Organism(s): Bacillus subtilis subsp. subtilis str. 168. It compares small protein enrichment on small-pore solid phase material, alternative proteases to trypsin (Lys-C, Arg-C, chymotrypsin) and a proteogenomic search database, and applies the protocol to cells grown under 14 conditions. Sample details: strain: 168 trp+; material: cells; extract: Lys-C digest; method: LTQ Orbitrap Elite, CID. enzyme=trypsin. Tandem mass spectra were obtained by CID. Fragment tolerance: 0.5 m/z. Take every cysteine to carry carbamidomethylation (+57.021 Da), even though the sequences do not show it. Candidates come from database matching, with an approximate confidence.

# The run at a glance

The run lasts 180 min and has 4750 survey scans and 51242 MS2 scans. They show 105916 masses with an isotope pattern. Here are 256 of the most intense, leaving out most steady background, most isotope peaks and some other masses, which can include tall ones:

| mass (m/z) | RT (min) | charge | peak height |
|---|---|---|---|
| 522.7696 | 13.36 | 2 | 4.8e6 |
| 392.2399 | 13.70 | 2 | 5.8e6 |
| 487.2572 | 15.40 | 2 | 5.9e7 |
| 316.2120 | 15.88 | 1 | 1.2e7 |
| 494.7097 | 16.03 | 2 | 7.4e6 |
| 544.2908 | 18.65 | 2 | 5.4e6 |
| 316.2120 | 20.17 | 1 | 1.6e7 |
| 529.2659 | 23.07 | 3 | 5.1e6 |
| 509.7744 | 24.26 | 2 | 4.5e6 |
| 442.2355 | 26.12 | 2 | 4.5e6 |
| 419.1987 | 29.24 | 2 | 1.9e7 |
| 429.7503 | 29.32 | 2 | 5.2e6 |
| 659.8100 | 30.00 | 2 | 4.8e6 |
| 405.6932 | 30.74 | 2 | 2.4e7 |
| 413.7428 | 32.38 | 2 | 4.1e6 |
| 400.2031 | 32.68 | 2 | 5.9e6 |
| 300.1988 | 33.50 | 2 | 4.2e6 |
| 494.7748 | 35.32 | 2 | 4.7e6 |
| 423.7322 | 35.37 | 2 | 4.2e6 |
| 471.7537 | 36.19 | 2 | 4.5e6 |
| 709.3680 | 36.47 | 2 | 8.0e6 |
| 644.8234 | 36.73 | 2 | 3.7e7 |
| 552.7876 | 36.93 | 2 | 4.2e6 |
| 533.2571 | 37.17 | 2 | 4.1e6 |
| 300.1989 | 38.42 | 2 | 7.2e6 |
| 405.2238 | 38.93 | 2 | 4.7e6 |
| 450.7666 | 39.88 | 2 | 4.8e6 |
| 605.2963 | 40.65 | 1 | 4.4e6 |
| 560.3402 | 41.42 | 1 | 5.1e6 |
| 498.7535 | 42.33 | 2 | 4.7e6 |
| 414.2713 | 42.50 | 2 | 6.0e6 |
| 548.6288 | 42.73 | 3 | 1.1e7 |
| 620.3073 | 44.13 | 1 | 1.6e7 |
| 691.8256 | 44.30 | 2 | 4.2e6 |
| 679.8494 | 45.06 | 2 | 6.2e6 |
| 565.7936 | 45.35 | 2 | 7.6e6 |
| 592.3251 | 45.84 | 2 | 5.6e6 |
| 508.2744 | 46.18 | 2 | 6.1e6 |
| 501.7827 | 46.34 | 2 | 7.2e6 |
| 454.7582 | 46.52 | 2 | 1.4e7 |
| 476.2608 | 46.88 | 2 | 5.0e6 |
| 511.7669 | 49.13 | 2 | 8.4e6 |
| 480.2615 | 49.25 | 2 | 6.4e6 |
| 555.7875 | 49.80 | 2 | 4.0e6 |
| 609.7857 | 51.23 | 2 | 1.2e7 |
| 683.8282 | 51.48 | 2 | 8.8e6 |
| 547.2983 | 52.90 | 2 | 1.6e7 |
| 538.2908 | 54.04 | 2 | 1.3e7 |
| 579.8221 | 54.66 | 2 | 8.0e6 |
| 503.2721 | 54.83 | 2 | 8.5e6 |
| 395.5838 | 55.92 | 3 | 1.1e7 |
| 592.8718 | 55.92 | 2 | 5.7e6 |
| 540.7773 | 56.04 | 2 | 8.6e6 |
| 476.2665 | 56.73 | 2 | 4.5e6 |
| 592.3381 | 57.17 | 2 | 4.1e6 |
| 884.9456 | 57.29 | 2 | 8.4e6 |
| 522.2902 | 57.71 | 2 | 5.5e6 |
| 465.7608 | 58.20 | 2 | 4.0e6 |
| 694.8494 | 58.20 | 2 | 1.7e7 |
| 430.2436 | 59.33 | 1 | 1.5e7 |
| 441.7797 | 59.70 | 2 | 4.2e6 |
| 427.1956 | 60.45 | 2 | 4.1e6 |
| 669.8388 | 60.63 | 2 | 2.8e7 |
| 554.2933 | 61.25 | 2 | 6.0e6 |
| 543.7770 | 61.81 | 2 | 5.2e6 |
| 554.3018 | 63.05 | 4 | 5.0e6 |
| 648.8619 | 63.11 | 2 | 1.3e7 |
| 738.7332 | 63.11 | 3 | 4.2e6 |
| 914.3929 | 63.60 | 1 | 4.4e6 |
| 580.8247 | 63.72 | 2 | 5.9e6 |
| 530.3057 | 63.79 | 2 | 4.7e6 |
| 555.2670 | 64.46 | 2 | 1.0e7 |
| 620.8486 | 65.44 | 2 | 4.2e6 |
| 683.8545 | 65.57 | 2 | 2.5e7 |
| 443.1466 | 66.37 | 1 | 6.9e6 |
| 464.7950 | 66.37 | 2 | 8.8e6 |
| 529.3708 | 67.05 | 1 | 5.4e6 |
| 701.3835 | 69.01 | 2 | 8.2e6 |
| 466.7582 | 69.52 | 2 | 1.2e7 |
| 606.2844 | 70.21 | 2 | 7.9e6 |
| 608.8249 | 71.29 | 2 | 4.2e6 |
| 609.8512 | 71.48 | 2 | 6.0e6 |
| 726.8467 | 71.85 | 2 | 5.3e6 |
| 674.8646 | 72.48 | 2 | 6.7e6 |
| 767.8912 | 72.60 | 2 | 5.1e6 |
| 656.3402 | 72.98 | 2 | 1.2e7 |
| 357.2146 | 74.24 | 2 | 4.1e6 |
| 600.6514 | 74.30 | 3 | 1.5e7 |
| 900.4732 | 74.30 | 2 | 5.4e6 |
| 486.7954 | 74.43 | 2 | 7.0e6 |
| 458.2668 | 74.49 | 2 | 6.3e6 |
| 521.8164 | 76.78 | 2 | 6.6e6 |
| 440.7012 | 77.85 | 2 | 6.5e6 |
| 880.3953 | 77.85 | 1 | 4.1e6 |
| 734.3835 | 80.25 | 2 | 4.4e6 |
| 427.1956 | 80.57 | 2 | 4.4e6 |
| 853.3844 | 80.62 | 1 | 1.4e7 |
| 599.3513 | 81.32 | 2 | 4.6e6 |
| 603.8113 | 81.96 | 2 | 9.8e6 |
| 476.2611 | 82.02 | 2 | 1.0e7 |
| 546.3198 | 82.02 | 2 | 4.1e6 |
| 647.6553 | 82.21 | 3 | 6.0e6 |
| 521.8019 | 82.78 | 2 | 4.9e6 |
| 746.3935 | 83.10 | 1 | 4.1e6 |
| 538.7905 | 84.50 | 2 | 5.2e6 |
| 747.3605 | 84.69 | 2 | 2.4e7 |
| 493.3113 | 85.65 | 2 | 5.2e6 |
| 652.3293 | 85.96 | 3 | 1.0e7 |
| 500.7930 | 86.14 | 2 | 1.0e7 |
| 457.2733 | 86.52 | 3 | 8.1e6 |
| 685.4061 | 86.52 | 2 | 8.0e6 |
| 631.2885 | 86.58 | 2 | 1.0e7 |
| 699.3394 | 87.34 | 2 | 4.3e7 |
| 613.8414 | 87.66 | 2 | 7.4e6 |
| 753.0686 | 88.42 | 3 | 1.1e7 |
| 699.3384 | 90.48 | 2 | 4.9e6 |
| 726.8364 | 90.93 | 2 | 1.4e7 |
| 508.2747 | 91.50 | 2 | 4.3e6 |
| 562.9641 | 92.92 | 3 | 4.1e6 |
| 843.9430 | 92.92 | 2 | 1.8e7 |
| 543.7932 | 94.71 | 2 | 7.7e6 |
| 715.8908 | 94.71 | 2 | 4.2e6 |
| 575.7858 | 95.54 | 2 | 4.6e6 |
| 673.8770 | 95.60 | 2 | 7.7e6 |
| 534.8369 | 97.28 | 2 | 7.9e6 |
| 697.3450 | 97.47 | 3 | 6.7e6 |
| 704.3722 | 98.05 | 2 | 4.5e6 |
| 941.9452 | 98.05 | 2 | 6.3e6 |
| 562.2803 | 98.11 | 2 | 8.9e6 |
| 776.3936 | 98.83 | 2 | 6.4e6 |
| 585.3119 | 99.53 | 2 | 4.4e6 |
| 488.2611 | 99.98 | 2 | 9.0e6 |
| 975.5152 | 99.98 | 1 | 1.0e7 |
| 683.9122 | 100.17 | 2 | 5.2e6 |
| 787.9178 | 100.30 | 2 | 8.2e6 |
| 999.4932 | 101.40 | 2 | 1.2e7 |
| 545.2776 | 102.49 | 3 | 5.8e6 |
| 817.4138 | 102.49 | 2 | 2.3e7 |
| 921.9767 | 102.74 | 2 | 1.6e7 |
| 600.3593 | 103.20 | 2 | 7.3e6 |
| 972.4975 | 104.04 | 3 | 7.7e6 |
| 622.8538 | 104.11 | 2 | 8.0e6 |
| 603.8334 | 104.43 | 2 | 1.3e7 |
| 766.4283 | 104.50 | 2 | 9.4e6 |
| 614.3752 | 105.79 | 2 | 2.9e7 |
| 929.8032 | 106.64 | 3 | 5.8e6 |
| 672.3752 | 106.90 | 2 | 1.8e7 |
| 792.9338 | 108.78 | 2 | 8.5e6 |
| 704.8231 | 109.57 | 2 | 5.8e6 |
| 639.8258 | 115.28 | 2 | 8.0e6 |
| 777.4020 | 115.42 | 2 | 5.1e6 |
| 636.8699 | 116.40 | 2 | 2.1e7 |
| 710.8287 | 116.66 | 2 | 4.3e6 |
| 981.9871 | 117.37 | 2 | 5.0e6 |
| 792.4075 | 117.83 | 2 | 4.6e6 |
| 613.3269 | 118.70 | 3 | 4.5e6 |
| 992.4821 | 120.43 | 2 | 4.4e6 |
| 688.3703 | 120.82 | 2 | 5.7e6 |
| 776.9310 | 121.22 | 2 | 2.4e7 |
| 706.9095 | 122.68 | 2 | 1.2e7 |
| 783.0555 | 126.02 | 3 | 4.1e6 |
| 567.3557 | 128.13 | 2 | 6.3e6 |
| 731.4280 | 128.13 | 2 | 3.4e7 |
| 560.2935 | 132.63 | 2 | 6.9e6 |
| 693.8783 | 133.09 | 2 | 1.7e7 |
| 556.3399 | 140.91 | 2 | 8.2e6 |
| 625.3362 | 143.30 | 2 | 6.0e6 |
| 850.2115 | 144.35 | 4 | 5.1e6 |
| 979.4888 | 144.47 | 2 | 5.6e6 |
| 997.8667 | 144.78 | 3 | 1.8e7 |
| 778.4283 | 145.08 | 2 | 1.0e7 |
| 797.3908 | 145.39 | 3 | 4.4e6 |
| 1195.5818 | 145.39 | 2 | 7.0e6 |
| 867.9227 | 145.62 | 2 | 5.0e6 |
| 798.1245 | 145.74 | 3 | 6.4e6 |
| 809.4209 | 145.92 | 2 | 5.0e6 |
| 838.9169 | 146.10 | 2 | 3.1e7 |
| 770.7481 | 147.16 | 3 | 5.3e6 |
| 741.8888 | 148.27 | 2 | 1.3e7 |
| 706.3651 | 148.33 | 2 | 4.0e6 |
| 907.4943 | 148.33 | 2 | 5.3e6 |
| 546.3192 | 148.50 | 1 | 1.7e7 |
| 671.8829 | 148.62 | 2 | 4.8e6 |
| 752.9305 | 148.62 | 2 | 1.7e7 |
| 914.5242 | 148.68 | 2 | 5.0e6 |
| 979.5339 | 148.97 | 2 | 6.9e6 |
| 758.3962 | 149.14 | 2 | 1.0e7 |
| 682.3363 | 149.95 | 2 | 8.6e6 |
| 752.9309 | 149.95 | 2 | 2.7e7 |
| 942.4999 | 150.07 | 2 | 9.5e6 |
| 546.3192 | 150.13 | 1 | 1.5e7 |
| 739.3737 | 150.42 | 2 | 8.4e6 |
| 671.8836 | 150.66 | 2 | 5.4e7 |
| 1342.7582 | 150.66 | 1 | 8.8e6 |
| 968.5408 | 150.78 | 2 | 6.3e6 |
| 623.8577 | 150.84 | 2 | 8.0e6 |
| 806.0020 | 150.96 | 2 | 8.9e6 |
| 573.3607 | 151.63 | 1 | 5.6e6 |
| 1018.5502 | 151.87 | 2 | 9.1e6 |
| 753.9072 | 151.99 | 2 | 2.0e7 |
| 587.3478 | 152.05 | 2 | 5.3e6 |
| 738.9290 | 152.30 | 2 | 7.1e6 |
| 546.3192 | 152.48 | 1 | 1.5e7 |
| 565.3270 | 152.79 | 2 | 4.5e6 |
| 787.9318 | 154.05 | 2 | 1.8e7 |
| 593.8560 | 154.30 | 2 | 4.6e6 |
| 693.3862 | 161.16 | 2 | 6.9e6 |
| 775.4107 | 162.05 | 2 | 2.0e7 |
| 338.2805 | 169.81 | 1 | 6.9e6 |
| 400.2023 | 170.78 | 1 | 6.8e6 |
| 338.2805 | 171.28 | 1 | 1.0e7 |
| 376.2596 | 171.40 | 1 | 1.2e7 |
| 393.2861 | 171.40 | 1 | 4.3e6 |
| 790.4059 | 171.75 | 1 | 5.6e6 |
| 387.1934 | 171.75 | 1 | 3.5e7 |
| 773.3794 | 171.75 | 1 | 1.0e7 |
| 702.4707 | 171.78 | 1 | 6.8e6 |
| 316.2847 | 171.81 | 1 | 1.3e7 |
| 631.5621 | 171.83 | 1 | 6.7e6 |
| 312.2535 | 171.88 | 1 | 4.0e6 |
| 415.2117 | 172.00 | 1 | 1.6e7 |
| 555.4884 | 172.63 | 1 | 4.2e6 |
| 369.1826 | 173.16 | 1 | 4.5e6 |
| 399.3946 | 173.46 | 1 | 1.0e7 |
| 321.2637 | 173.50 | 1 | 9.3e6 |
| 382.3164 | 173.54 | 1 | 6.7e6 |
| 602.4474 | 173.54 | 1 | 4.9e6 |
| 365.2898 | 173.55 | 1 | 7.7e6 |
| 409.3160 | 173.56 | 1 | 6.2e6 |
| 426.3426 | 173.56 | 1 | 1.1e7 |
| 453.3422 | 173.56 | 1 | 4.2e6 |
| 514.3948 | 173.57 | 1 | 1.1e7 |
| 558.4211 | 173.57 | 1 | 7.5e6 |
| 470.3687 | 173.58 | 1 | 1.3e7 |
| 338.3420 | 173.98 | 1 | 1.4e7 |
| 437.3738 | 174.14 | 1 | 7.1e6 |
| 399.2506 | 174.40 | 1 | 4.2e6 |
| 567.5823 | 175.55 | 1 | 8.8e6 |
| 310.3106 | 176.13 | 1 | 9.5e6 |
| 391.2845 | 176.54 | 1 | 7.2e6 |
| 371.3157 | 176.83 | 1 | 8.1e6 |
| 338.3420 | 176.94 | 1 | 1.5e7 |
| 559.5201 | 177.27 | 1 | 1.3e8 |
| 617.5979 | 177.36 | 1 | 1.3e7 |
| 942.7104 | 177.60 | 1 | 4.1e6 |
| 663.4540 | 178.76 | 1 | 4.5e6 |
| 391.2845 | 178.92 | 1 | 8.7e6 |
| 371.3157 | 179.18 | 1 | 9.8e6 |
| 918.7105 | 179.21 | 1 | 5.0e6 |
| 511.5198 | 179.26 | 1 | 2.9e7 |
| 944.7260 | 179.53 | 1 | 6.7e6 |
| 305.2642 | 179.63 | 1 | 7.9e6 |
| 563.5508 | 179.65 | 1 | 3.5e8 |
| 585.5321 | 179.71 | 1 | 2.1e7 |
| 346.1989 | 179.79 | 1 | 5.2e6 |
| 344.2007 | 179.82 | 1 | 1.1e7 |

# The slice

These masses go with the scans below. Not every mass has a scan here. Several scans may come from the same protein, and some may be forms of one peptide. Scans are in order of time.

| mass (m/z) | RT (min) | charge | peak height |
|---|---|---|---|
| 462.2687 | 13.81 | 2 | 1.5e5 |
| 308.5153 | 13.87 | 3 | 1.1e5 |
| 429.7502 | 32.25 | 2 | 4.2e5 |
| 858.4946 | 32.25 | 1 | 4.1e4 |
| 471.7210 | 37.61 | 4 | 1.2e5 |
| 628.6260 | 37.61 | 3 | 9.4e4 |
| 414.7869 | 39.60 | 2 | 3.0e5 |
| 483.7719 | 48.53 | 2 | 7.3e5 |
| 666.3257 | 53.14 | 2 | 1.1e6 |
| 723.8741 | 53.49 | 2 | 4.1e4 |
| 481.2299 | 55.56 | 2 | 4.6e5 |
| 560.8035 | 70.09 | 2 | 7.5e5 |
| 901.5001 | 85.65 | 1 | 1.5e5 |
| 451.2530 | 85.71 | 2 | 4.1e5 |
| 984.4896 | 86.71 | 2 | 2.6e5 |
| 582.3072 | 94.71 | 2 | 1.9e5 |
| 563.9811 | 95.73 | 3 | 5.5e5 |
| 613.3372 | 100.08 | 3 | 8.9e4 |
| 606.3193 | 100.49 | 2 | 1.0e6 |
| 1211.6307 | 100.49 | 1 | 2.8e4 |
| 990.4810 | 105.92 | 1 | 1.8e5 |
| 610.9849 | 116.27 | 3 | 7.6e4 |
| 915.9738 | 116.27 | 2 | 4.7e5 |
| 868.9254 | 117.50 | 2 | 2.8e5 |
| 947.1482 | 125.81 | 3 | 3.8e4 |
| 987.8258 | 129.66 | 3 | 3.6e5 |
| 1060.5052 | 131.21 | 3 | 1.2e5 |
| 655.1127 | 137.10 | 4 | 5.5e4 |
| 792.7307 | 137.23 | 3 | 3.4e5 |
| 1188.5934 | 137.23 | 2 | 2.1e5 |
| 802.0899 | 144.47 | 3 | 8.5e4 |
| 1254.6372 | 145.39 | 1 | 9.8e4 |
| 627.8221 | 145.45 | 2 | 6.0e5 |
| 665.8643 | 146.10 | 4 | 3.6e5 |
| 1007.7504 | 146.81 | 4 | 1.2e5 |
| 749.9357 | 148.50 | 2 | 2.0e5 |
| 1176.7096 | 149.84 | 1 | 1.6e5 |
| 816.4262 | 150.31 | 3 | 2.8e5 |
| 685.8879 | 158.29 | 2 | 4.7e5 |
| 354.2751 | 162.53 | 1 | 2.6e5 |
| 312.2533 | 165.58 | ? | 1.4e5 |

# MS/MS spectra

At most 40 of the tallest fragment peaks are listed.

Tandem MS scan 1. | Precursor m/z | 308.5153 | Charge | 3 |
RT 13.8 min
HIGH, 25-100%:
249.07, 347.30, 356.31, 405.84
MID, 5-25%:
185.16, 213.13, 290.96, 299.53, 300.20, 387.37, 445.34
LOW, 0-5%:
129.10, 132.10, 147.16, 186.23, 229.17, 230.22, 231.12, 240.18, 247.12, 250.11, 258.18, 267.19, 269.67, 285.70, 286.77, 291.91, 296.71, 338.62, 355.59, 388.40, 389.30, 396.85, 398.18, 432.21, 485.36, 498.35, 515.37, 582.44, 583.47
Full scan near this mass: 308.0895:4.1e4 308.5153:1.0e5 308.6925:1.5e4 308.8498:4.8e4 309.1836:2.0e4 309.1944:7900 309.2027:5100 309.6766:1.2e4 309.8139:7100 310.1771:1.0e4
Candidate: LVEHGLQK
Confidence: firm
From: Surfactin synthase subunit 2 (srfAB, Q04747)
Annotated peaks:
185.16  a2
213.13  b2
240.18  b4(2+)
347.30  y6-18(2+)
356.31  y6(2+)
405.84  y7(2+)
445.34  y4

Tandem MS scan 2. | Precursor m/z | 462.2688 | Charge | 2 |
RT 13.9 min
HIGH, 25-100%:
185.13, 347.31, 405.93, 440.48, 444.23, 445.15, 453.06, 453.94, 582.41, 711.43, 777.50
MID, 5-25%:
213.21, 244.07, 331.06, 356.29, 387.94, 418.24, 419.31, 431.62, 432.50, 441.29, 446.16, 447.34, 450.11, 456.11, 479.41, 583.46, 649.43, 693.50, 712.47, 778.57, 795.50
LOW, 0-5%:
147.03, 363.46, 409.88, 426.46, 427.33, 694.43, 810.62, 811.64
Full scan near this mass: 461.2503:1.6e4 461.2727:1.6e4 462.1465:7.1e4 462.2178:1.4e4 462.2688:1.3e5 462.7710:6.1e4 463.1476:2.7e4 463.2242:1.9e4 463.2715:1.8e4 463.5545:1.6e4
The same neutral mass as scan 1, in a different charge state and at about the same time. The peaks in common include scan 1's b2, y4, y6(2+) and y7(2+).
Candidate: LVEHGLQK
Confidence: firm
From: Surfactin synthase subunit 2 (srfAB, Q04747)
Annotated peaks:
147.03  y1
185.13  a2
213.21  b2
347.31  y6-18(2+)
356.29  y6(2+)
405.93  y7(2+)
445.15  y4
446.16  y4 isotope
453.06  precursor-18(2+)
479.41  b4
582.41  y5
583.46  y5 isotope
649.43  b6
693.50  y6-18
711.43  y6
712.47  y6 isotope
777.50  b7
778.57  b7 isotope
810.62  y7

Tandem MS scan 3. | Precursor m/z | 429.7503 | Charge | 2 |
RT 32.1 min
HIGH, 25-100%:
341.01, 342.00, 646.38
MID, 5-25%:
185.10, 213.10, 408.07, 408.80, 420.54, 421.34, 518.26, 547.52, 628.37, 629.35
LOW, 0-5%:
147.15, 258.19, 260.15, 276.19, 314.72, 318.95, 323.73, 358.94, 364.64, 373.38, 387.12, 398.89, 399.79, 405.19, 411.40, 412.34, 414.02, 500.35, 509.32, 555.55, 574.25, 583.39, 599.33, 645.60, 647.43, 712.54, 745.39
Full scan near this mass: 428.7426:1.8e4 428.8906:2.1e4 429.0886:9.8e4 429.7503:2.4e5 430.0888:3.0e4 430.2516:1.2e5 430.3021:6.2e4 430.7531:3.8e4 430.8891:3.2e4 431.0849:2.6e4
Candidate: LVQLEEK
Confidence: firm
From: Surfactin synthase subunit 2 (srfAB, Q04747)
Annotated peaks:
147.15  y1
185.10  a2
213.10  b2
276.19  y2
323.73  y5(2+)
341.01  b3
373.38  y6(2+)
387.12  y3-18
405.19  y3
420.54  precursor-18(2+)
500.35  y4-18
518.26  y4
583.39  b5
628.37  y5-18
629.35  y5-17
646.38  y5
647.43  y5 isotope
745.39  y6

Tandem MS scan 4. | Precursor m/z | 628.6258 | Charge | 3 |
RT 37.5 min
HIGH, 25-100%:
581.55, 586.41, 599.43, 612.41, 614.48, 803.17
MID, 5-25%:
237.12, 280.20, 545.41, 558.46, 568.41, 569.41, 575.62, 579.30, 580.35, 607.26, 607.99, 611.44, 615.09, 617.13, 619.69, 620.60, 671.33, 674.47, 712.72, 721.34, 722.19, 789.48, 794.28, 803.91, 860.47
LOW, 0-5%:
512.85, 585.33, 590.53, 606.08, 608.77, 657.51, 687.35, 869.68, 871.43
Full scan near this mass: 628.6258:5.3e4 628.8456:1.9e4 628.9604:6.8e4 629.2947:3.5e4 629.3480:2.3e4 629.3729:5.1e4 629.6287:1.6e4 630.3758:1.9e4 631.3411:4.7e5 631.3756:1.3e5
Candidate: (+43.01)-VHYEDISHADENRQK
Confidence: good
From: Surfactin synthase subunit 2 (srfAB, Q04747)
Annotated peaks:
280.20  b2
512.85  b8(2+)
545.41  y4
581.55  y14(3+)
599.43  y10(2+)
674.47  y5
687.35  b5
721.34  y12(2+)
789.48  y6
803.17  y13(2+)
860.47  y7
871.43  y14(2+)

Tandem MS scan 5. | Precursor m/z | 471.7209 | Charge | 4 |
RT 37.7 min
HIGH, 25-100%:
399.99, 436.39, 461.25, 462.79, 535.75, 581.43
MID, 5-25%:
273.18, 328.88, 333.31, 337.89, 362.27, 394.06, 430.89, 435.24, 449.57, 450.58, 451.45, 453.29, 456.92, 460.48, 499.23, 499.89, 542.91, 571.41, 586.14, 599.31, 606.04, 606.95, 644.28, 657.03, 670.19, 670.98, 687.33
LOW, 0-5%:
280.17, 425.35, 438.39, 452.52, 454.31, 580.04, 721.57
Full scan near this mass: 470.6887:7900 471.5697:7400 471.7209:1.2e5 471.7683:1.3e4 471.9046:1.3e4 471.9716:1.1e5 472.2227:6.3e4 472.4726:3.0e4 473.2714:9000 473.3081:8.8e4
Same neutral mass as scan 4, in a different charge state and at about the same time. Recurring here: scan 4's b2, b5, y10(2+), y12(2+) and y14(3+).
Candidate: (+43.01)-VHYEDISHADENRQK
Confidence: good
From: Surfactin synthase subunit 2 (srfAB, Q04747)
Annotated peaks:
273.18  y4(2+)
280.17  b2
333.31  y8(3+)
337.89  y5(2+)
399.99  y10(3+)
430.89  y7(2+)
499.23  y8(2+)
535.75  y13(3+)
542.91  y9(2+)
581.43  y14(3+)
599.31  y10(2+)
606.04  b10(2+)
657.03  y11(2+)
670.19  b11(2+)
687.33  b5
721.57  y12(2+)

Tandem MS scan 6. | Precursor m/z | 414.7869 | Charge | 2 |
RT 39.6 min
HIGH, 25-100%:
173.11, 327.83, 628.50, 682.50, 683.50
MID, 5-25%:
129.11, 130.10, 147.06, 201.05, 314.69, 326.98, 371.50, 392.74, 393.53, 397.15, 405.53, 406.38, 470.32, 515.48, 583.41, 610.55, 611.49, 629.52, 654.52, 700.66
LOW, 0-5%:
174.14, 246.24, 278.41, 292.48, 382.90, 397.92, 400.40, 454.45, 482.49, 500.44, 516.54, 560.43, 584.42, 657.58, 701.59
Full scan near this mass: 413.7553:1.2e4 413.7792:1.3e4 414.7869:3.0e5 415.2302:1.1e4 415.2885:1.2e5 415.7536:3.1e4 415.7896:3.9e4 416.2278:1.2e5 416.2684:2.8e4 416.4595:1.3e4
Candidate: SILRLVK
Confidence: firm
From: Surfactin synthase subunit 2 (srfAB, Q04747)
Annotated peaks:
129.11  y1-18
130.10  y1-17
147.06  y1
173.11  a2
201.05  b2
246.24  y2
314.69  y5(2+)
371.50  y6(2+)
470.32  b4
515.48  y4
516.54  y4 isotope
583.41  b5
584.42  b5 isotope
628.50  y5
629.52  y5 isotope
654.52  a6
682.50  b6
683.50  b6 isotope

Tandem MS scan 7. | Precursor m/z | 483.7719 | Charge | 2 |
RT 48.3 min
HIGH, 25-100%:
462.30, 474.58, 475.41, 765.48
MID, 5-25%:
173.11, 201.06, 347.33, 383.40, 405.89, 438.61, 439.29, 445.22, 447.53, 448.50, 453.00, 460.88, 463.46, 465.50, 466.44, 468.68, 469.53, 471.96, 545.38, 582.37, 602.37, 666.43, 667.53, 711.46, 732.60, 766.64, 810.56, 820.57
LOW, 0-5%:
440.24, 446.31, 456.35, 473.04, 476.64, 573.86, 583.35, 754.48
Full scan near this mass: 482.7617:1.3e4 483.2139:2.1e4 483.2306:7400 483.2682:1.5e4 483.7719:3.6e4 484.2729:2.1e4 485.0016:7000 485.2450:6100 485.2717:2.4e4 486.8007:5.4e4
Against scan 2, the neutral mass is about 43.01 Da heavier. Recurring here: scan 2's y4, y5, y6, y7 and y7(2+). Shifted by that mass: that scan's b7 to 820.57.
Candidate: (+43.01)-LVEHGLQK
Confidence: good
From: Surfactin synthase subunit 2 (srfAB, Q04747)
Annotated peaks:
405.89  y7(2+)
445.22  y4
474.58  precursor-18(2+)
582.37  y5
583.35  y5 isotope
711.46  y6
810.56  y7
820.57  b7

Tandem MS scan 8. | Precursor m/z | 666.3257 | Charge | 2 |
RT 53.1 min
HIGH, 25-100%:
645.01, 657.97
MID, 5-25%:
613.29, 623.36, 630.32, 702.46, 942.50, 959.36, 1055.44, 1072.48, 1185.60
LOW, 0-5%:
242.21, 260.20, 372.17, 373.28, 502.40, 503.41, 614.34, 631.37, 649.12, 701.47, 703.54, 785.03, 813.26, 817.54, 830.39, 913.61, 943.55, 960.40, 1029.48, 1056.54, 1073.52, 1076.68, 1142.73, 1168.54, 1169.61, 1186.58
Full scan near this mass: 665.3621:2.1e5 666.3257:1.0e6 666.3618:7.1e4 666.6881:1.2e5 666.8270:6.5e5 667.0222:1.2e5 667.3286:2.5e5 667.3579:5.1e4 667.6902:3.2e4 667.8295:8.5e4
Candidate: (+43.01)-GREEDAEEIIK
Confidence: good
From: Surfactin synthase subunit 2 (srfAB, Q04747)
Annotated peaks:
242.21  y2-18
260.20  y2
373.28  y3
502.40  y4
503.41  y4 isotope
613.29  b5-17
630.32  b5
702.46  y6
703.54  y6 isotope
813.26  b7-17
830.39  b7
942.50  b8-17
943.55  b8-17 isotope
959.36  b8
960.40  b8 isotope
1055.44  b9-17
1056.54  b9-17 isotope
1072.48  b9
1073.52  b9 isotope
1168.54  b10-17
1169.61  b10-17 isotope
1185.60  b10
1186.58  b10 isotope

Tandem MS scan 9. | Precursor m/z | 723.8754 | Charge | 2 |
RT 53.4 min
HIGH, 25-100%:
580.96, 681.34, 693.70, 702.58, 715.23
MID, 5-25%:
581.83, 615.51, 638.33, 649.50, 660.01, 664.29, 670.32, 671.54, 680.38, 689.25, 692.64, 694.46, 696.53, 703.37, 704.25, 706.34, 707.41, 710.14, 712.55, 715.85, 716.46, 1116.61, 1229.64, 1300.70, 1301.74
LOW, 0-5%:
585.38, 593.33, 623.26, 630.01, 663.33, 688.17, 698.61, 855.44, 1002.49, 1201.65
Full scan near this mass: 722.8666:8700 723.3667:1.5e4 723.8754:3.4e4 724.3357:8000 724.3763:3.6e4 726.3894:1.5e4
Candidate: (+43.01)-QDVQRQGFNLAK
Confidence: good
From: Surfactin synthase subunit 2 (srfAB, Q04747)
Annotated peaks:
580.96  y10(2+)
615.51  b10(2+)
638.33  y11(2+)
649.50  y6
670.32  b5
715.23  precursor-18(2+)
855.44  b7
1002.49  b8
1116.61  b9
1201.65  a10
1229.64  b10
1300.70  b11
1301.74  b11 isotope

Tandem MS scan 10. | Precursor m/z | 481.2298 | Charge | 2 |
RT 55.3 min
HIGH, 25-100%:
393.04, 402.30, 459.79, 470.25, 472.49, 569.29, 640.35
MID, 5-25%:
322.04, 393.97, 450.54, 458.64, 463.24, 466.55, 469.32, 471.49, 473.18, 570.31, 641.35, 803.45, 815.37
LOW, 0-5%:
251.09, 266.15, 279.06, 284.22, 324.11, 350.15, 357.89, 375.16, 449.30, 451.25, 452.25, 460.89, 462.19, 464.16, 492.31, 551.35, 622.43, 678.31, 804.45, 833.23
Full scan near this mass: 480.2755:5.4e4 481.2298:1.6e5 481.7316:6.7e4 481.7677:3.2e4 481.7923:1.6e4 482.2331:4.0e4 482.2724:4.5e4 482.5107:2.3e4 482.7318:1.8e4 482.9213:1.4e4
Candidate: (+43.01)-DYAVWHK
Confidence: fair
From: Surfactin synthase subunit 2 (srfAB, Q04747), if the peptide is right
Annotated peaks:
266.15  y2-18
284.22  y2
322.04  b2
375.16  b3-18
393.04  b3
393.97  b3 isotope
402.30  y6(2+)
452.25  y3-18
470.25  y3
472.49  precursor-18(2+)
473.18  precursor-17(2+)
492.31  b4
551.35  y4-18
569.29  y4
570.31  y4 isotope
640.35  y5
641.35  y5 isotope
678.31  b5
803.45  y6
804.45  y6 isotope
815.37  b6

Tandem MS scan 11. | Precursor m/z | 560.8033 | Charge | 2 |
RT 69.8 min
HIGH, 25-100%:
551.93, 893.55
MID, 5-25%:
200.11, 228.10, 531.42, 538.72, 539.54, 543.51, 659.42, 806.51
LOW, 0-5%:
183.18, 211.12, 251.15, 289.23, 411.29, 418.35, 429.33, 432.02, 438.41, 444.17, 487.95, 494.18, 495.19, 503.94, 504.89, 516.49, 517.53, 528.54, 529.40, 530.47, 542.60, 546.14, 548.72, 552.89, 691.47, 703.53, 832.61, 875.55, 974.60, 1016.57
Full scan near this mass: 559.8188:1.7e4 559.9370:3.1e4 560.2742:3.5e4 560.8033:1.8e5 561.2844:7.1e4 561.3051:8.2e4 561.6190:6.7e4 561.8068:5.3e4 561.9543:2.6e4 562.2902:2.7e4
Candidate: NISFQLEAAK
Confidence: firm
From: Surfactin synthase subunit 2 (srfAB, Q04747)
Annotated peaks:
200.11  a2 or y2-18
228.10  b2
289.23  y3
418.35  y4
444.17  b4-18
503.94  y9(2+)
531.42  y5
551.93  precursor-18(2+)
659.42  y6
703.53  b6
806.51  y7
832.61  b7
893.55  y8
974.60  b9

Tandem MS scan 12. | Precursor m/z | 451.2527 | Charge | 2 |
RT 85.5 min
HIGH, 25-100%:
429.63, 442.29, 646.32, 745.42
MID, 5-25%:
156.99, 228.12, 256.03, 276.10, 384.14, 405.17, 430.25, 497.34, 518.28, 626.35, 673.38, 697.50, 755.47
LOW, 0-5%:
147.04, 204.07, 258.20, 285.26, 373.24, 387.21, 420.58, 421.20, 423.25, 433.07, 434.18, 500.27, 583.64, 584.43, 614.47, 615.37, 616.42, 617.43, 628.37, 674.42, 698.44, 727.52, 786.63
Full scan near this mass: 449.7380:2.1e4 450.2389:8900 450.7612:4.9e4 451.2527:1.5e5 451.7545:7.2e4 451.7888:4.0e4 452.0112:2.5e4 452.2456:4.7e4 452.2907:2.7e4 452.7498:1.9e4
Against scan 3, the neutral mass is about 43.00 Da heavier. Recurring here: scan 3's y1, y2, y3, y4, y5, y6 and y6(2+). Shifted by that mass: that scan's b2 to 256.03, b3 to 384.14, b5 to 626.35.
Candidate: (+43.01)-LVQLEEK
Confidence: good
From: Surfactin synthase subunit 2 (srfAB, Q04747)
Annotated peaks:
147.04  y1
156.99  b1
228.12  a2
256.03  b2
258.20  y2-18
276.10  y2
373.24  y6(2+)
384.14  b3
387.21  y3-18
405.17  y3
442.29  precursor-18(2+)
497.34  b4
500.27  y4-18
518.28  y4
626.35  b5
628.37  y5-18
646.32  y5
745.42  y6
755.47  b6

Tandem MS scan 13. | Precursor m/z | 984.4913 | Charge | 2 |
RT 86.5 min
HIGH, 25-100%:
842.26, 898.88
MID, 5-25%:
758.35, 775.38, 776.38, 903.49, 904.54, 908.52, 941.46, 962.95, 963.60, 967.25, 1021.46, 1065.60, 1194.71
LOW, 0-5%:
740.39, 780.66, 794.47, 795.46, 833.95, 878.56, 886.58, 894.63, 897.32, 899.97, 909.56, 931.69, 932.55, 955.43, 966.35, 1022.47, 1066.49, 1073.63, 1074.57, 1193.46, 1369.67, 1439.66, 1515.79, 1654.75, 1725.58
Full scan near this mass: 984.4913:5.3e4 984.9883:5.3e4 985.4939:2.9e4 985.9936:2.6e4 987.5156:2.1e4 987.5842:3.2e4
Candidate: (+43.01)-ELPAPQSEAVQPEYAAPK
Confidence: tentative
From: Surfactin synthase subunit 2 (srfAB, Q04747), if the peptide is right
Annotated peaks:
758.35  y7-17 or y14(2+)
775.38  y7
776.38  y7 isotope
842.26  y16(2+)
878.56  b8-17
898.88  y17(2+)
903.49  y8
904.54  y8 isotope
966.35  b9
1065.60  b10
1066.49  b10 isotope
1073.63  y10
1193.46  b11

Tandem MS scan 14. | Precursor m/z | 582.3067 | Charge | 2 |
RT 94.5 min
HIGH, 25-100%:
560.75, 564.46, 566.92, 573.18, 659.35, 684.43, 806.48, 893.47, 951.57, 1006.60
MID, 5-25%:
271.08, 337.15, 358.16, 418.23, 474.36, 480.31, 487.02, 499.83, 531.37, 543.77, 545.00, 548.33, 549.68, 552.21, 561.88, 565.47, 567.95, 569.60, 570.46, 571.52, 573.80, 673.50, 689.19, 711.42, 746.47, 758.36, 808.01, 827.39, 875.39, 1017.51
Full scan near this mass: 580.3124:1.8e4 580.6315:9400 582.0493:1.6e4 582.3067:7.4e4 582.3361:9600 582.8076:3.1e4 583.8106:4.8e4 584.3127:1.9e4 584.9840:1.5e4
Against scan 11, the neutral mass is about 43.01 Da heavier. The peaks in common include scan 11's y4, y5, y6, y7 and y8. Moved by the same mass: that scan's b2 to 271.08, b6 to 746.47, b7 to 875.39, b9 to 1017.51.
Candidate: (+43.01)-NISFQLEAAK
Confidence: good
From: Surfactin synthase subunit 2 (srfAB, Q04747)
Annotated peaks:
271.08  b2
358.16  b3
418.23  y4
531.37  y5
573.18  precursor-18(2+)
659.35  y6
746.47  b6
806.48  y7
875.39  b7
893.47  y8
1006.60  y9
1017.51  b9

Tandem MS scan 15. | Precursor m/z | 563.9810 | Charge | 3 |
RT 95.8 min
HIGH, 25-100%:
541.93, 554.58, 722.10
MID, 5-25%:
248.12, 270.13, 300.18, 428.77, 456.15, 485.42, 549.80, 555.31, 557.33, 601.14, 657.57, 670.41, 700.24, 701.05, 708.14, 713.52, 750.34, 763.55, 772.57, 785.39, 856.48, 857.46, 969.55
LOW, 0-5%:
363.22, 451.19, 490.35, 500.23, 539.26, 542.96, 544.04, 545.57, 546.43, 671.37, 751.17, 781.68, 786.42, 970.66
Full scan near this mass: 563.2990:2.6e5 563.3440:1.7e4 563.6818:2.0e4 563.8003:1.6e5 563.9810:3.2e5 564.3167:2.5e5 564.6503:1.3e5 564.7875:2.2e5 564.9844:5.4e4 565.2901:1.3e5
Candidate: (+43.01)-VRGFRIELGEIETK
Confidence: speculative
From: Surfactin synthase subunit 2 (srfAB, Q04747), if the peptide is right
Annotated peaks:
248.12  y2
490.35  y4
601.14  b10(2+)
657.57  b11(2+)
722.10  b12(2+)
763.55  b13-18(2+)
772.57  b13(2+) or b6

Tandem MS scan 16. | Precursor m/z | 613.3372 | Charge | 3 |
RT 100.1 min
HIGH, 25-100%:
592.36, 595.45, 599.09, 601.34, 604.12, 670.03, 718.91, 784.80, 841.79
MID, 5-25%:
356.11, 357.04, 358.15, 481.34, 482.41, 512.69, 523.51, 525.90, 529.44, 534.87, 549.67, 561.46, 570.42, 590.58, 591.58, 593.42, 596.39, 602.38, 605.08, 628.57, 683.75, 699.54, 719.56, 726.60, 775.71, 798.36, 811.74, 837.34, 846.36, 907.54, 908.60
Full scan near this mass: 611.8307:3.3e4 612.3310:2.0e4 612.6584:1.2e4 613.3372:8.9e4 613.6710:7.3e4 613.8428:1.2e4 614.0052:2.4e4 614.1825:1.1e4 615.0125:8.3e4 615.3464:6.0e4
Candidate: (+43.01)-LNMAEHVTEAAVIIRK
Confidence: good
From: Surfactin synthase subunit 2 (srfAB, Q04747)
Annotated peaks:
529.44  y4
534.87  b9(2+)
561.46  b10-18(2+) or y15(3+)
570.42  b10(2+)
628.57  y5
683.75  y12(2+)
699.54  y6
718.91  y13(2+)
784.80  y14(2+)
841.79  y15(2+)

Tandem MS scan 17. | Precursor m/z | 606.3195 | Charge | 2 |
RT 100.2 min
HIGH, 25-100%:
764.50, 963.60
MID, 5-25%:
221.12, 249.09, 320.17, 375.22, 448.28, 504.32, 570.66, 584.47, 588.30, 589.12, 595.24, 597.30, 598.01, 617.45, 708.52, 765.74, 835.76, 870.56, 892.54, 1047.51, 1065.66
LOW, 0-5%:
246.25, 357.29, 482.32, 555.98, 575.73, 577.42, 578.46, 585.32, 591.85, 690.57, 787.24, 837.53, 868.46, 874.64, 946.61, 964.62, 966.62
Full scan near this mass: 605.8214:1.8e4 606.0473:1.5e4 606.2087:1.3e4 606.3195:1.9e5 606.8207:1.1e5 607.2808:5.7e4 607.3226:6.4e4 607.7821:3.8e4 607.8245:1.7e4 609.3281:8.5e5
Candidate: TFAQFLEEVK
Confidence: firm
From: Surfactin synthase subunit 2 (srfAB, Q04747)
Annotated peaks:
221.12  a2
246.25  y2
249.09  b2
320.17  b3
357.29  y3-18
375.22  y3
448.28  b4
482.32  y8(2+)
504.32  y4
555.98  y9(2+)
577.42  b5-18
578.46  b5-17
595.24  b5
597.30  precursor-18(2+)
617.45  y5
708.52  b6
764.50  y6
837.53  b7
874.64  y7-18
892.54  y7
946.61  y8-17
963.60  y8
964.62  y8 isotope
966.62  b8
1047.51  b9-18
1065.66  b9

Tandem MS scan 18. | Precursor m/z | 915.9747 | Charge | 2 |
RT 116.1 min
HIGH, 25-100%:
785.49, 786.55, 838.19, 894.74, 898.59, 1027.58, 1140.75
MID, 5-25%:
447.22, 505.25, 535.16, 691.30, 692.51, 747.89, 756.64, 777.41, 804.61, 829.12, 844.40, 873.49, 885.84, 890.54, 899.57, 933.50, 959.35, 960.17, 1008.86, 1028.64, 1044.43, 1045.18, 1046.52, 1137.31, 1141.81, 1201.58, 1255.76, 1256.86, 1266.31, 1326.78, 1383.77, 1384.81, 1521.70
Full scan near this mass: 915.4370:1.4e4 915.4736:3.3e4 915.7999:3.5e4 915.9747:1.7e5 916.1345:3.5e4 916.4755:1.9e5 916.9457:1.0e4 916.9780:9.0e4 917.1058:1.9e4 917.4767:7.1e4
Candidate: (+43.01)-IYQGADLELPQIHYK
Confidence: good
From: Surfactin synthase subunit 2 (srfAB, Q04747)
Annotated peaks:
447.22  y3
505.25  b4
691.30  b6
756.64  y13(2+)
785.49  y6
786.55  y6 isotope
804.61  b7
829.12  y14-18(2+)
838.19  y14(2+)
898.59  y7
899.57  y7 isotope
933.50  b8
1027.58  y8
1028.64  y8 isotope
1046.52  b9
1140.75  y9
1141.81  y9 isotope
1255.76  y10
1256.86  y10 isotope
1326.78  y11
1383.77  y12
1521.70  b13

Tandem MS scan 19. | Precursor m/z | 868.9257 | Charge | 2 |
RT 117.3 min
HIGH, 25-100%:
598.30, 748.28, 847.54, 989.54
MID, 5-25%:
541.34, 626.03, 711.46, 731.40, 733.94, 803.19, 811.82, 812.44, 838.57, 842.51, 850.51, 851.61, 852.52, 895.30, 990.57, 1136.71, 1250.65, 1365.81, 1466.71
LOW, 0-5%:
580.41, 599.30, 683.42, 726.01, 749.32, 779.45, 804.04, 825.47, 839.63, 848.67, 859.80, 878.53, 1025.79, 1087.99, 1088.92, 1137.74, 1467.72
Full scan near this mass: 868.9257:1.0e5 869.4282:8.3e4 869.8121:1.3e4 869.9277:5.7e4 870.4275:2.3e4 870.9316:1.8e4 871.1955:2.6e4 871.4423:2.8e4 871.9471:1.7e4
Candidate: (+43.01)-AGVTDNFFMIGGHSLK
Confidence: good
From: Surfactin synthase subunit 2 (srfAB, Q04747)
Annotated peaks:
541.34  y5
580.41  y6-18
598.30  y6
599.30  y6 isotope
626.03  y11(2+)
683.42  y12(2+)
711.46  y7
731.40  b7-17
733.94  y13(2+)
748.28  b7
749.32  b7 isotope
811.82  y15(2+)
825.47  y8-17
842.51  y8
878.53  b8-17
895.30  b8
989.54  y9
990.57  y9 isotope
1136.71  y10
1137.74  y10 isotope
1250.65  y11
1365.81  y12
1466.71  y13
1467.72  y13 isotope

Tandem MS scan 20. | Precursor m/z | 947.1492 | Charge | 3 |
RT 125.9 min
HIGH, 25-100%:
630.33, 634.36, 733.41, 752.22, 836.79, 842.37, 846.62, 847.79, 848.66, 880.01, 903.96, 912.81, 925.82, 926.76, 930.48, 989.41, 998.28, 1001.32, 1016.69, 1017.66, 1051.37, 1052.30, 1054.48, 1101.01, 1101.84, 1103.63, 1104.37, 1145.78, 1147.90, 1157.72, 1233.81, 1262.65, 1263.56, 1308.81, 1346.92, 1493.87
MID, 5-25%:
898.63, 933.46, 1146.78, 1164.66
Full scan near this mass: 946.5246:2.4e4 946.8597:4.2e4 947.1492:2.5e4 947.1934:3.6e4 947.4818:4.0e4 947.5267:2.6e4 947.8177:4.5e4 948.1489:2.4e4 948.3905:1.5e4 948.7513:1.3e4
Candidate: FAVVNERNMTAIGQYEGIIVSLDDGK
Confidence: good
From: Surfactin synthase subunit 2 (srfAB, Q04747)
Annotated peaks:
634.36  y6
733.41  y7
846.62  y8
847.79  y8 isotope
912.81  b16(2+)
930.48  b8
989.41  b18-17(2+)
1016.69  y10
1017.66  y10 isotope
1054.48  b19(2+)
1103.63  b20(2+)
1145.78  y11
1146.78  y11 isotope
1233.81  b11
1308.81  y12
1346.92  y25(2+) or b12
1493.87  y14

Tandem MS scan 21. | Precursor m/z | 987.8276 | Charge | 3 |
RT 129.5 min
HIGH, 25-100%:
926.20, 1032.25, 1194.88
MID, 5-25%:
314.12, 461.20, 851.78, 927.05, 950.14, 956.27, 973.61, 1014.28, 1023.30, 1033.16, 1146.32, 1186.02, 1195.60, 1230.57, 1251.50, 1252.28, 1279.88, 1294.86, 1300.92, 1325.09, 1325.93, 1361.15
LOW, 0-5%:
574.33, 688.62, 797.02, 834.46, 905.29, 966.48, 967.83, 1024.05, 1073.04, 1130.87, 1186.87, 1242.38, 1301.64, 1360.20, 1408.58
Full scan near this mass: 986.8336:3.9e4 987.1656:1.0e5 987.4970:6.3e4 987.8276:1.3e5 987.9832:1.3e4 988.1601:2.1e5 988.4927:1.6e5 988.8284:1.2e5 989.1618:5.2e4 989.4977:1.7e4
Candidate: (+43.01)-AGAAFLPIDPDTPEERIRYSLEDSGAK
Confidence: tentative
From: Surfactin synthase subunit 2 (srfAB, Q04747), if the peptide is right
Annotated peaks:
314.12  b4
461.20  b5
574.33  b6
688.62  y18(3+)
797.02  y21(3+)
834.46  y22(3+)
926.20  y16(2+)
950.14  y26(3+)
1023.30  y18-18(2+)
1032.25  y18(2+)
1146.32  y20(2+)
1194.88  y21(2+)
1195.60  b12-17
1251.50  y22(2+)
1300.92  b23(2+)
1325.09  y23(2+)
1360.20  y24(2+)
1408.58  b26(2+)

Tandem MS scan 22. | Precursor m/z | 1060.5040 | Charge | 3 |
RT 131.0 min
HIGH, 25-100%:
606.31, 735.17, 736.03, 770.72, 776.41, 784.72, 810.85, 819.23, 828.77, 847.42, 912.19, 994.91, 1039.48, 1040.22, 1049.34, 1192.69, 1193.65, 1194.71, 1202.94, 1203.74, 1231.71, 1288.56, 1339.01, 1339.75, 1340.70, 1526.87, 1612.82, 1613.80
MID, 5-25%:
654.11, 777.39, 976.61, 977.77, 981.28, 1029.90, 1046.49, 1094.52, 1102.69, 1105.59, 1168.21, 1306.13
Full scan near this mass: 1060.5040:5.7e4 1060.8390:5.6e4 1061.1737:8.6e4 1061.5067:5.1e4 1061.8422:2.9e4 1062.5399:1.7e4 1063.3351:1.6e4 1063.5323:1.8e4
Candidate: none found

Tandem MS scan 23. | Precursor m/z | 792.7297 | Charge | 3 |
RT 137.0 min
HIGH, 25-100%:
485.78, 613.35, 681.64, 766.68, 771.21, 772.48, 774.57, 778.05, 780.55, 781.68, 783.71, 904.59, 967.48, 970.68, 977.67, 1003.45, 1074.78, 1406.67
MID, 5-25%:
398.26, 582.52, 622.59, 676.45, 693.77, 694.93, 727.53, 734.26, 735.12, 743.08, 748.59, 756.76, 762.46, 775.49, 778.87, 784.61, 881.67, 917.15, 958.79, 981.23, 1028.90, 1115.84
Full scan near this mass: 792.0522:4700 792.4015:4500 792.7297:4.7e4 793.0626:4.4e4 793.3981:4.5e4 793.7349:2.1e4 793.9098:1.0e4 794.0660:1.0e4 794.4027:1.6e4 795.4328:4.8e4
Candidate: (+43.01)-TASLQAFEHQSYPLEELIEK
Confidence: tentative
From: Surfactin synthase subunit 2 (srfAB, Q04747), if the peptide is right
Annotated peaks:
398.26  b4-18
485.78  y8(2+)
613.35  b11-18(2+) or y5-18
622.59  b11(2+)
694.93  b12-18(2+)
762.46  b7
881.67  y14(2+)
917.15  y15(2+)
970.68  y8
981.23  y16(2+)
1115.84  b19(2+)
1406.67  b12

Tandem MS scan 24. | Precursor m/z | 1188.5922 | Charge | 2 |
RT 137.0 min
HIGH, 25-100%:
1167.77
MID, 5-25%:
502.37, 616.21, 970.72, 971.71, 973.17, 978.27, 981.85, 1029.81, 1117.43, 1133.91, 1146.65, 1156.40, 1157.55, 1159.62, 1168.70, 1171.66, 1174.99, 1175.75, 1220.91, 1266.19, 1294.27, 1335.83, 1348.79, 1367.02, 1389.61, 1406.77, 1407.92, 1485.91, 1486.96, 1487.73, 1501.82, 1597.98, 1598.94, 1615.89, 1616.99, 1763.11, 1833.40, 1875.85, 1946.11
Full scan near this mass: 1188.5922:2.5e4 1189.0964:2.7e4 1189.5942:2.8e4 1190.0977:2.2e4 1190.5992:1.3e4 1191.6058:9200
Candidate: (+43.01)-TASLQAFEHQSYPLEELIEK
Confidence: speculative
From: Surfactin synthase subunit 2 (srfAB, Q04747), if the peptide is right
Annotated peaks:
502.37  y4
970.72  y8
1133.91  y9
1220.91  y10
1348.79  y11
1389.61  b12-17
1406.77  b12
1407.92  b12 isotope
1485.91  y12
1486.96  b13-17
1597.98  y13-17
1598.94  b14-18

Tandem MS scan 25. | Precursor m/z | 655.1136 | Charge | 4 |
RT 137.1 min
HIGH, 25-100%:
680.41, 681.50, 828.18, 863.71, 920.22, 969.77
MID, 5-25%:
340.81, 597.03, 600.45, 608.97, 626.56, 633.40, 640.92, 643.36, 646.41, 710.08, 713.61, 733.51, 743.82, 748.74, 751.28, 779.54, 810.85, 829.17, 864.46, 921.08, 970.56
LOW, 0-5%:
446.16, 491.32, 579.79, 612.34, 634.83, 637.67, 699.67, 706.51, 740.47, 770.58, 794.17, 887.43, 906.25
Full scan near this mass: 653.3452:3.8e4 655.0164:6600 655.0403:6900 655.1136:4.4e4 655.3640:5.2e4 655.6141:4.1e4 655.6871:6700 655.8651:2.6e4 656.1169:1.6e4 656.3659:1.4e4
Candidate: DAGMFGTLRHLIIGGDALVPHIVSK
Confidence: firm
From: Surfactin synthase subunit 2 (srfAB, Q04747)
Annotated peaks:
340.81  y6(2+) or b7(2+)
597.03  y12(2+)
600.45  b11(2+)
680.41  y6 or b7
710.08  y14(2+)
713.61  b13(2+)
748.74  y21(3+)
770.58  b15(2+)
779.54  y7
828.18  b16(2+)
863.71  b17(2+)
920.22  b18(2+)
969.77  y18(2+) or b19(2+)

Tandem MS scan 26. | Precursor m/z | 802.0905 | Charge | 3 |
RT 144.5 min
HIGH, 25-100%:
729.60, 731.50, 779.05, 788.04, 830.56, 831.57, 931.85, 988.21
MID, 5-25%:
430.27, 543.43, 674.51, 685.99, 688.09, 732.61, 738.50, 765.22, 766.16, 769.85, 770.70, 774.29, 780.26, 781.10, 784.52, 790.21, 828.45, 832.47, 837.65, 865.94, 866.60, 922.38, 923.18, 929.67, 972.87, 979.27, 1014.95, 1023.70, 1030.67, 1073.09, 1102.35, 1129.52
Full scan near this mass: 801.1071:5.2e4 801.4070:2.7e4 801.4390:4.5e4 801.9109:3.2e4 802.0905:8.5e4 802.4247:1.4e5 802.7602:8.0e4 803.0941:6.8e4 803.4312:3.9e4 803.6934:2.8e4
Candidate: GETAAIMNDRSVETVVGMLAVLK
Confidence: firm
From: Surfactin synthase subunit 2 (srfAB, Q04747)
Annotated peaks:
430.27  b5 or y4
543.43  y5
674.51  y6
688.09  b13(2+)
729.60  b14-18(2+)
731.50  y7
732.61  y7 isotope
738.50  b14(2+)
779.05  b15-18(2+)
788.04  b15(2+)
828.45  b16-18(2+)
830.56  y8
831.57  y8 isotope
837.65  b16(2+)
865.94  b17(2+) or y16(2+)
929.67  y9
931.85  y17(2+) or b18(2+)
979.27  b19-18(2+) or y18-18(2+)
988.21  y18(2+) or b19(2+)
1023.70  b20(2+) or y19(2+)
1030.67  y10
1073.09  b21(2+)
1129.52  b22(2+) or b11-17

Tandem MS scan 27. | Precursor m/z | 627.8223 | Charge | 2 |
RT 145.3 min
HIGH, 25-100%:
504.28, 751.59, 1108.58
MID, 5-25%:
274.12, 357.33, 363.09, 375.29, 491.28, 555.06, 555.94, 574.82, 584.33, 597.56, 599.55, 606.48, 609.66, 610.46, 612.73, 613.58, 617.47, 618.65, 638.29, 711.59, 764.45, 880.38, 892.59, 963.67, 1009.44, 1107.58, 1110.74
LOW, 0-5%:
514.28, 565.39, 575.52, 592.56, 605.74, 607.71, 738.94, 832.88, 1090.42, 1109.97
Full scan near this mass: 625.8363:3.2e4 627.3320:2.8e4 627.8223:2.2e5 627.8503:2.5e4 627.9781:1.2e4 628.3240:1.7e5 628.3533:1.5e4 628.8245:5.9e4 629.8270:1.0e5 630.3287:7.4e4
Against scan 17, this peptide measures about 43.01 Da heavier. The peaks in common include that scan's y3, y4, y5, y6, y7, y8 and y9(2+). Moved by the same mass: that scan's b3 to 363.09, b4 to 491.28, b5 to 638.29, b6 to 751.59, b7 to 880.38.
Candidate: (+43.01)-TFAQFLEEVK
Confidence: good
From: Surfactin synthase subunit 2 (srfAB, Q04747)
Annotated peaks:
274.12  b2-18
357.33  y3-18
363.09  b3
375.29  y3
491.28  b4
504.28  y4
555.94  y9(2+)
599.55  y5-18
617.47  y5
638.29  b5
751.59  b6
764.45  y6
880.38  b7
892.59  y7
963.67  y8
1009.44  b8
1090.42  b9-18
1108.58  b9
1110.74  y9

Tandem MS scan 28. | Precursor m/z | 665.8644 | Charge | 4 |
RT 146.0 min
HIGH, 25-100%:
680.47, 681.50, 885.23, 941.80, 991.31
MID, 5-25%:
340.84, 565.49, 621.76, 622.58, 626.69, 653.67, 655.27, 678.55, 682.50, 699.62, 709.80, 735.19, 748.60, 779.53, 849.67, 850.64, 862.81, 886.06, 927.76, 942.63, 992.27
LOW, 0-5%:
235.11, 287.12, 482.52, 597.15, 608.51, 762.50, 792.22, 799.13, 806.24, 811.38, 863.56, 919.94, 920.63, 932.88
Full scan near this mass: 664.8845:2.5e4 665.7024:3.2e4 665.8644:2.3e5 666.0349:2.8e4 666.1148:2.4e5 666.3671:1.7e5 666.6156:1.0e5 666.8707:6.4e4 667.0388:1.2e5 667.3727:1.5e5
Against scan 25, the neutral mass is about 43.00 Da heavier. The peaks in common include that scan's y7, y12(2+) and y21(3+). Shifted by that mass, divided by the ion's charge: scan 25's b11(2+) to 621.76, b13(2+) to 735.19, b16(2+) to 849.67, b17(2+) to 885.23, b18(2+) to 941.80.
Candidate: (+43.01)-DAGMFGTLRHLIIGGDALVPHIVSK
Confidence: fair
From: Surfactin synthase subunit 2 (srfAB, Q04747), if the peptide is right
Annotated peaks:
287.12  b3
340.84  y6(2+)
482.52  y9(2+)
597.15  y12(2+)
621.76  b11(2+)
653.67  y13(2+)
678.55  b12(2+)
680.47  y6
681.50  y6 isotope
699.62  y20(3+)
735.19  b13(2+)
748.60  y21(3+)
762.50  y7-17
779.53  y7
811.38  y23(3+)
849.67  b16(2+)
885.23  b17(2+)
941.80  b18(2+)
991.31  b19(2+)

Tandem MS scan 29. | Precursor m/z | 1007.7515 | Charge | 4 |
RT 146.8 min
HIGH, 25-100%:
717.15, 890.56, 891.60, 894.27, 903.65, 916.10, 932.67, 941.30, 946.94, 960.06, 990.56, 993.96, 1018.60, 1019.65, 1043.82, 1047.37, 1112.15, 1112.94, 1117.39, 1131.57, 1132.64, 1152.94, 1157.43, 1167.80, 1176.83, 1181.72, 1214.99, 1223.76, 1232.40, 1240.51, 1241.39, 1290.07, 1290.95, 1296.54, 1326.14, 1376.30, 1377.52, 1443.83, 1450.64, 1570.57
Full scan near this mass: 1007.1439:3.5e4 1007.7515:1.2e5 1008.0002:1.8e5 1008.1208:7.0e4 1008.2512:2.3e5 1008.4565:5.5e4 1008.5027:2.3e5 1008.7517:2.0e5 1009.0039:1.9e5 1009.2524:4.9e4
Candidate: no reliable match

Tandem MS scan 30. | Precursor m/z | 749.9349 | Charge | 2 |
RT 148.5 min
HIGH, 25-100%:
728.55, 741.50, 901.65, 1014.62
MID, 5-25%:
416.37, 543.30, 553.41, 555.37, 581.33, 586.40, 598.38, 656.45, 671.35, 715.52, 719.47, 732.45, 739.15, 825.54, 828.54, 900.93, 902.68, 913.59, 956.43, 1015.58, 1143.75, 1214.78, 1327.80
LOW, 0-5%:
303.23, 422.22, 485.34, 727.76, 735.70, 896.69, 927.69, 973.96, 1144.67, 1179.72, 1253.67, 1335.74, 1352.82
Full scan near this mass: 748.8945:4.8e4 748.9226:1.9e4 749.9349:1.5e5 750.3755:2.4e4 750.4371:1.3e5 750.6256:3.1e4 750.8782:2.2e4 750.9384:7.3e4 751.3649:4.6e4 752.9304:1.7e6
Candidate: (+43.01)-KLAEIWEGILGVK
Confidence: fair
Other candidates: K(+43.01)LAEIWEGILGVK, speculative
The peaks do not settle the modification site.
From: Surfactin synthase subunit 2 (srfAB, Q04747)
Annotated peaks, taking the likeliest candidate:
303.23  y3
416.37  y4
485.34  b4
581.33  b5-17
586.40  y6
598.38  b5
715.52  y7
901.65  y8
902.68  y8 isotope
913.59  b7
1014.62  y9
1015.58  y9 isotope
1143.75  y10
1144.67  y10 isotope
1179.72  b10-17
1214.78  y11
1253.67  b11
1327.80  y12
1335.74  b12-17
1352.82  b12

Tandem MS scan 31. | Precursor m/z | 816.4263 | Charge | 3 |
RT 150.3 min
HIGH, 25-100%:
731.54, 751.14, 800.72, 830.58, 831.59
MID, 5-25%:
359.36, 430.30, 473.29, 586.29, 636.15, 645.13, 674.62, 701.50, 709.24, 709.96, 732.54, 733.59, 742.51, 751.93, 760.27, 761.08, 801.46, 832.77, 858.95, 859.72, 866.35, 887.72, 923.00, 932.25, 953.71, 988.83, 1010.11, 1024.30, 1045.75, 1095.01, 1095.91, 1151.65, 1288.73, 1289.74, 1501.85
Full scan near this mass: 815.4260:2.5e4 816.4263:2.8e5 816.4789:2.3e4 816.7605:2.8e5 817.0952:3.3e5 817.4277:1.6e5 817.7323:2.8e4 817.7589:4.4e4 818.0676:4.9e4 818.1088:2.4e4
Compared with scan 26, this peptide measures about 43.01 Da heavier. Shared peaks include scan 26's y6, y7 and y8. Moved by the same mass, divided by the ion's charge: that scan's b14(2+) to 760.27, b16(2+) to 858.95.
Candidate: (+43.01)-GETAAIMNDRSVETVVGMLAVLK
Confidence: fair
From: Surfactin synthase subunit 2 (srfAB, Q04747), if the peptide is right
Annotated peaks:
359.36  y3
430.30  y4
473.29  b5
586.29  b6 or b11-18(2+)
636.15  b12-18(2+)
645.13  b12(2+)
674.62  y6
731.54  y7
732.54  y7 isotope
742.51  y14-18(2+)
751.14  b14-18(2+) or y14(2+)
760.27  b14(2+)
800.72  b15-18(2+) or y15-17(2+)
830.58  y8
858.95  b16(2+)
866.35  y16(2+)
887.72  b17(2+)
1288.73  b12

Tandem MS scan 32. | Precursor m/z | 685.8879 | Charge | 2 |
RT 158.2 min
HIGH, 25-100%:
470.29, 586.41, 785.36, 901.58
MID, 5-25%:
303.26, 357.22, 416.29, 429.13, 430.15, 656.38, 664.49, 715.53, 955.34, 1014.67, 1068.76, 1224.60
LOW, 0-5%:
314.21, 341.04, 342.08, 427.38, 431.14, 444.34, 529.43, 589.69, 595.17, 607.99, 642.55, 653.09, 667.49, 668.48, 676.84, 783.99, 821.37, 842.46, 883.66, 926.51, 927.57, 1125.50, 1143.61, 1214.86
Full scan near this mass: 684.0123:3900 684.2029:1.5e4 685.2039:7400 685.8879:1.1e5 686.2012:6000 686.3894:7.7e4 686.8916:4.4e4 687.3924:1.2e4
Candidate: (+43.01)-LAEIWEGILGVK
Confidence: good
From: Surfactin synthase subunit 2 (srfAB, Q04747)
Annotated peaks:
303.26  y3
357.22  b3
416.29  y4
470.29  b4
529.43  y5
586.41  y6
607.99  y11(2+)
656.38  b5
715.53  y7
785.36  b6
842.46  b7
883.66  y8-18
901.58  y8
927.57  a8
955.34  b8
1014.67  y9
1068.76  b9
1143.61  y10
1214.86  y11
1224.60  b11

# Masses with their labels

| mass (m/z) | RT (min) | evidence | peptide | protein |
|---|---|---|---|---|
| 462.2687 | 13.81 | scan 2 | LVEHGLQK | srfAB |
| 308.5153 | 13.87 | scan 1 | LVEHGLQK | srfAB |
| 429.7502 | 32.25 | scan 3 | LVQLEEK | srfAB |
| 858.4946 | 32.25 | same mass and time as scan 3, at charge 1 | LVQLEEK | srfAB |
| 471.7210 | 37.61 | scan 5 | (+43.01)-VHYEDISHADENRQK | srfAB |
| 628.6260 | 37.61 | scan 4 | (+43.01)-VHYEDISHADENRQK | srfAB |
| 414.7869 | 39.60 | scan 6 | SILRLVK | srfAB |
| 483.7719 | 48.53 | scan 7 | (+43.01)-LVEHGLQK | srfAB |
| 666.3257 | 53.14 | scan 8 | (+43.01)-GREEDAEEIIK | srfAB |
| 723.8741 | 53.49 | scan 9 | (+43.01)-QDVQRQGFNLAK | srfAB |
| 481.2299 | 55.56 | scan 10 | (+43.01)-DYAVWHK (uncertain) | srfAB, if the peptide is right |
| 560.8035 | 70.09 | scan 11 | NISFQLEAAK | srfAB |
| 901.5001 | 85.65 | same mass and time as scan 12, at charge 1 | (+43.01)-LVQLEEK | srfAB |
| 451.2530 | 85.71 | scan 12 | (+43.01)-LVQLEEK | srfAB |
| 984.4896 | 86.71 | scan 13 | (+43.01)-ELPAPQSEAVQPEYAAPK (only a guess) | srfAB, if the peptide is right |
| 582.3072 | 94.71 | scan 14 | (+43.01)-NISFQLEAAK | srfAB |
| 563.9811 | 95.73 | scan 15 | (+43.01)-VRGFRIELGEIETK (only a guess) | srfAB, if the peptide is right |
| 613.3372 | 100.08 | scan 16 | (+43.01)-LNMAEHVTEAAVIIRK | srfAB |
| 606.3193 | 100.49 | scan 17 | TFAQFLEEVK | srfAB |
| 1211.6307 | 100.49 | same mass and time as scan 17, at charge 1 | TFAQFLEEVK | srfAB |
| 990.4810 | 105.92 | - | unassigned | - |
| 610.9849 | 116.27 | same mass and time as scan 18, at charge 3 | (+43.01)-IYQGADLELPQIHYK | srfAB |
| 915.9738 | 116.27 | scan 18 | (+43.01)-IYQGADLELPQIHYK | srfAB |
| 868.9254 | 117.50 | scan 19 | (+43.01)-AGVTDNFFMIGGHSLK | srfAB |
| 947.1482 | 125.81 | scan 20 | FAVVNERNMTAIGQYEGIIVSLDDGK | srfAB |
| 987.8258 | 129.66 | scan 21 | (+43.01)-AGAAFLPIDPDTPEERIRYSLEDSGAK (only a guess) | srfAB, if the peptide is right |
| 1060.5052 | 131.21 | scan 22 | unassigned | - |
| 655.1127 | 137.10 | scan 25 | DAGMFGTLRHLIIGGDALVPHIVSK | srfAB |
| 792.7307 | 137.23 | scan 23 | (+43.01)-TASLQAFEHQSYPLEELIEK (only a guess) | srfAB, if the peptide is right |
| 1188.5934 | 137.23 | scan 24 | (+43.01)-TASLQAFEHQSYPLEELIEK (only a guess) | srfAB, if the peptide is right |
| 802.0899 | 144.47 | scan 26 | GETAAIMNDRSVETVVGMLAVLK | srfAB |
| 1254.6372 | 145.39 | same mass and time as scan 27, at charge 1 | (+43.01)-TFAQFLEEVK | srfAB |
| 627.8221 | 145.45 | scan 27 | (+43.01)-TFAQFLEEVK | srfAB |
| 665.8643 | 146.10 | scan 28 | (+43.01)-DAGMFGTLRHLIIGGDALVPHIVSK (uncertain) | srfAB, if the peptide is right |
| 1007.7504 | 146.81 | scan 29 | unassigned | - |
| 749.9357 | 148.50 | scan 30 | (+43.01)-KLAEIWEGILGVK (site uncertain) | srfAB |
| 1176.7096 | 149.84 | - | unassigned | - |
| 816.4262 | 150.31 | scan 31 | (+43.01)-GETAAIMNDRSVETVVGMLAVLK (uncertain) | srfAB, if the peptide is right |
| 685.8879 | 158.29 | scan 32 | (+43.01)-LAEIWEGILGVK | srfAB |
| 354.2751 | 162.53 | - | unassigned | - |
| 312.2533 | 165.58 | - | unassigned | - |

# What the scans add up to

- Scans 1, 2, 3, 4, 5, 6, 7, 8, 9, 11, 12, 14, 16, 17, 18, 19, 20, 25, 26, 27, 30 and 32: 16 peptides of Surfactin synthase subunit 2 (srfAB, Q04747). These scans cover residues 87-101, 109-120, 507-537, 630-636, 714-738, 877-892, 973-1001, 1129-1149, 1167-1173, 1201-1215, 1344-1353 and 1596-1621 of its 3583 residues. Scans 10, 13, 15, 21, 23, 24, 28 and 31 may belong here too.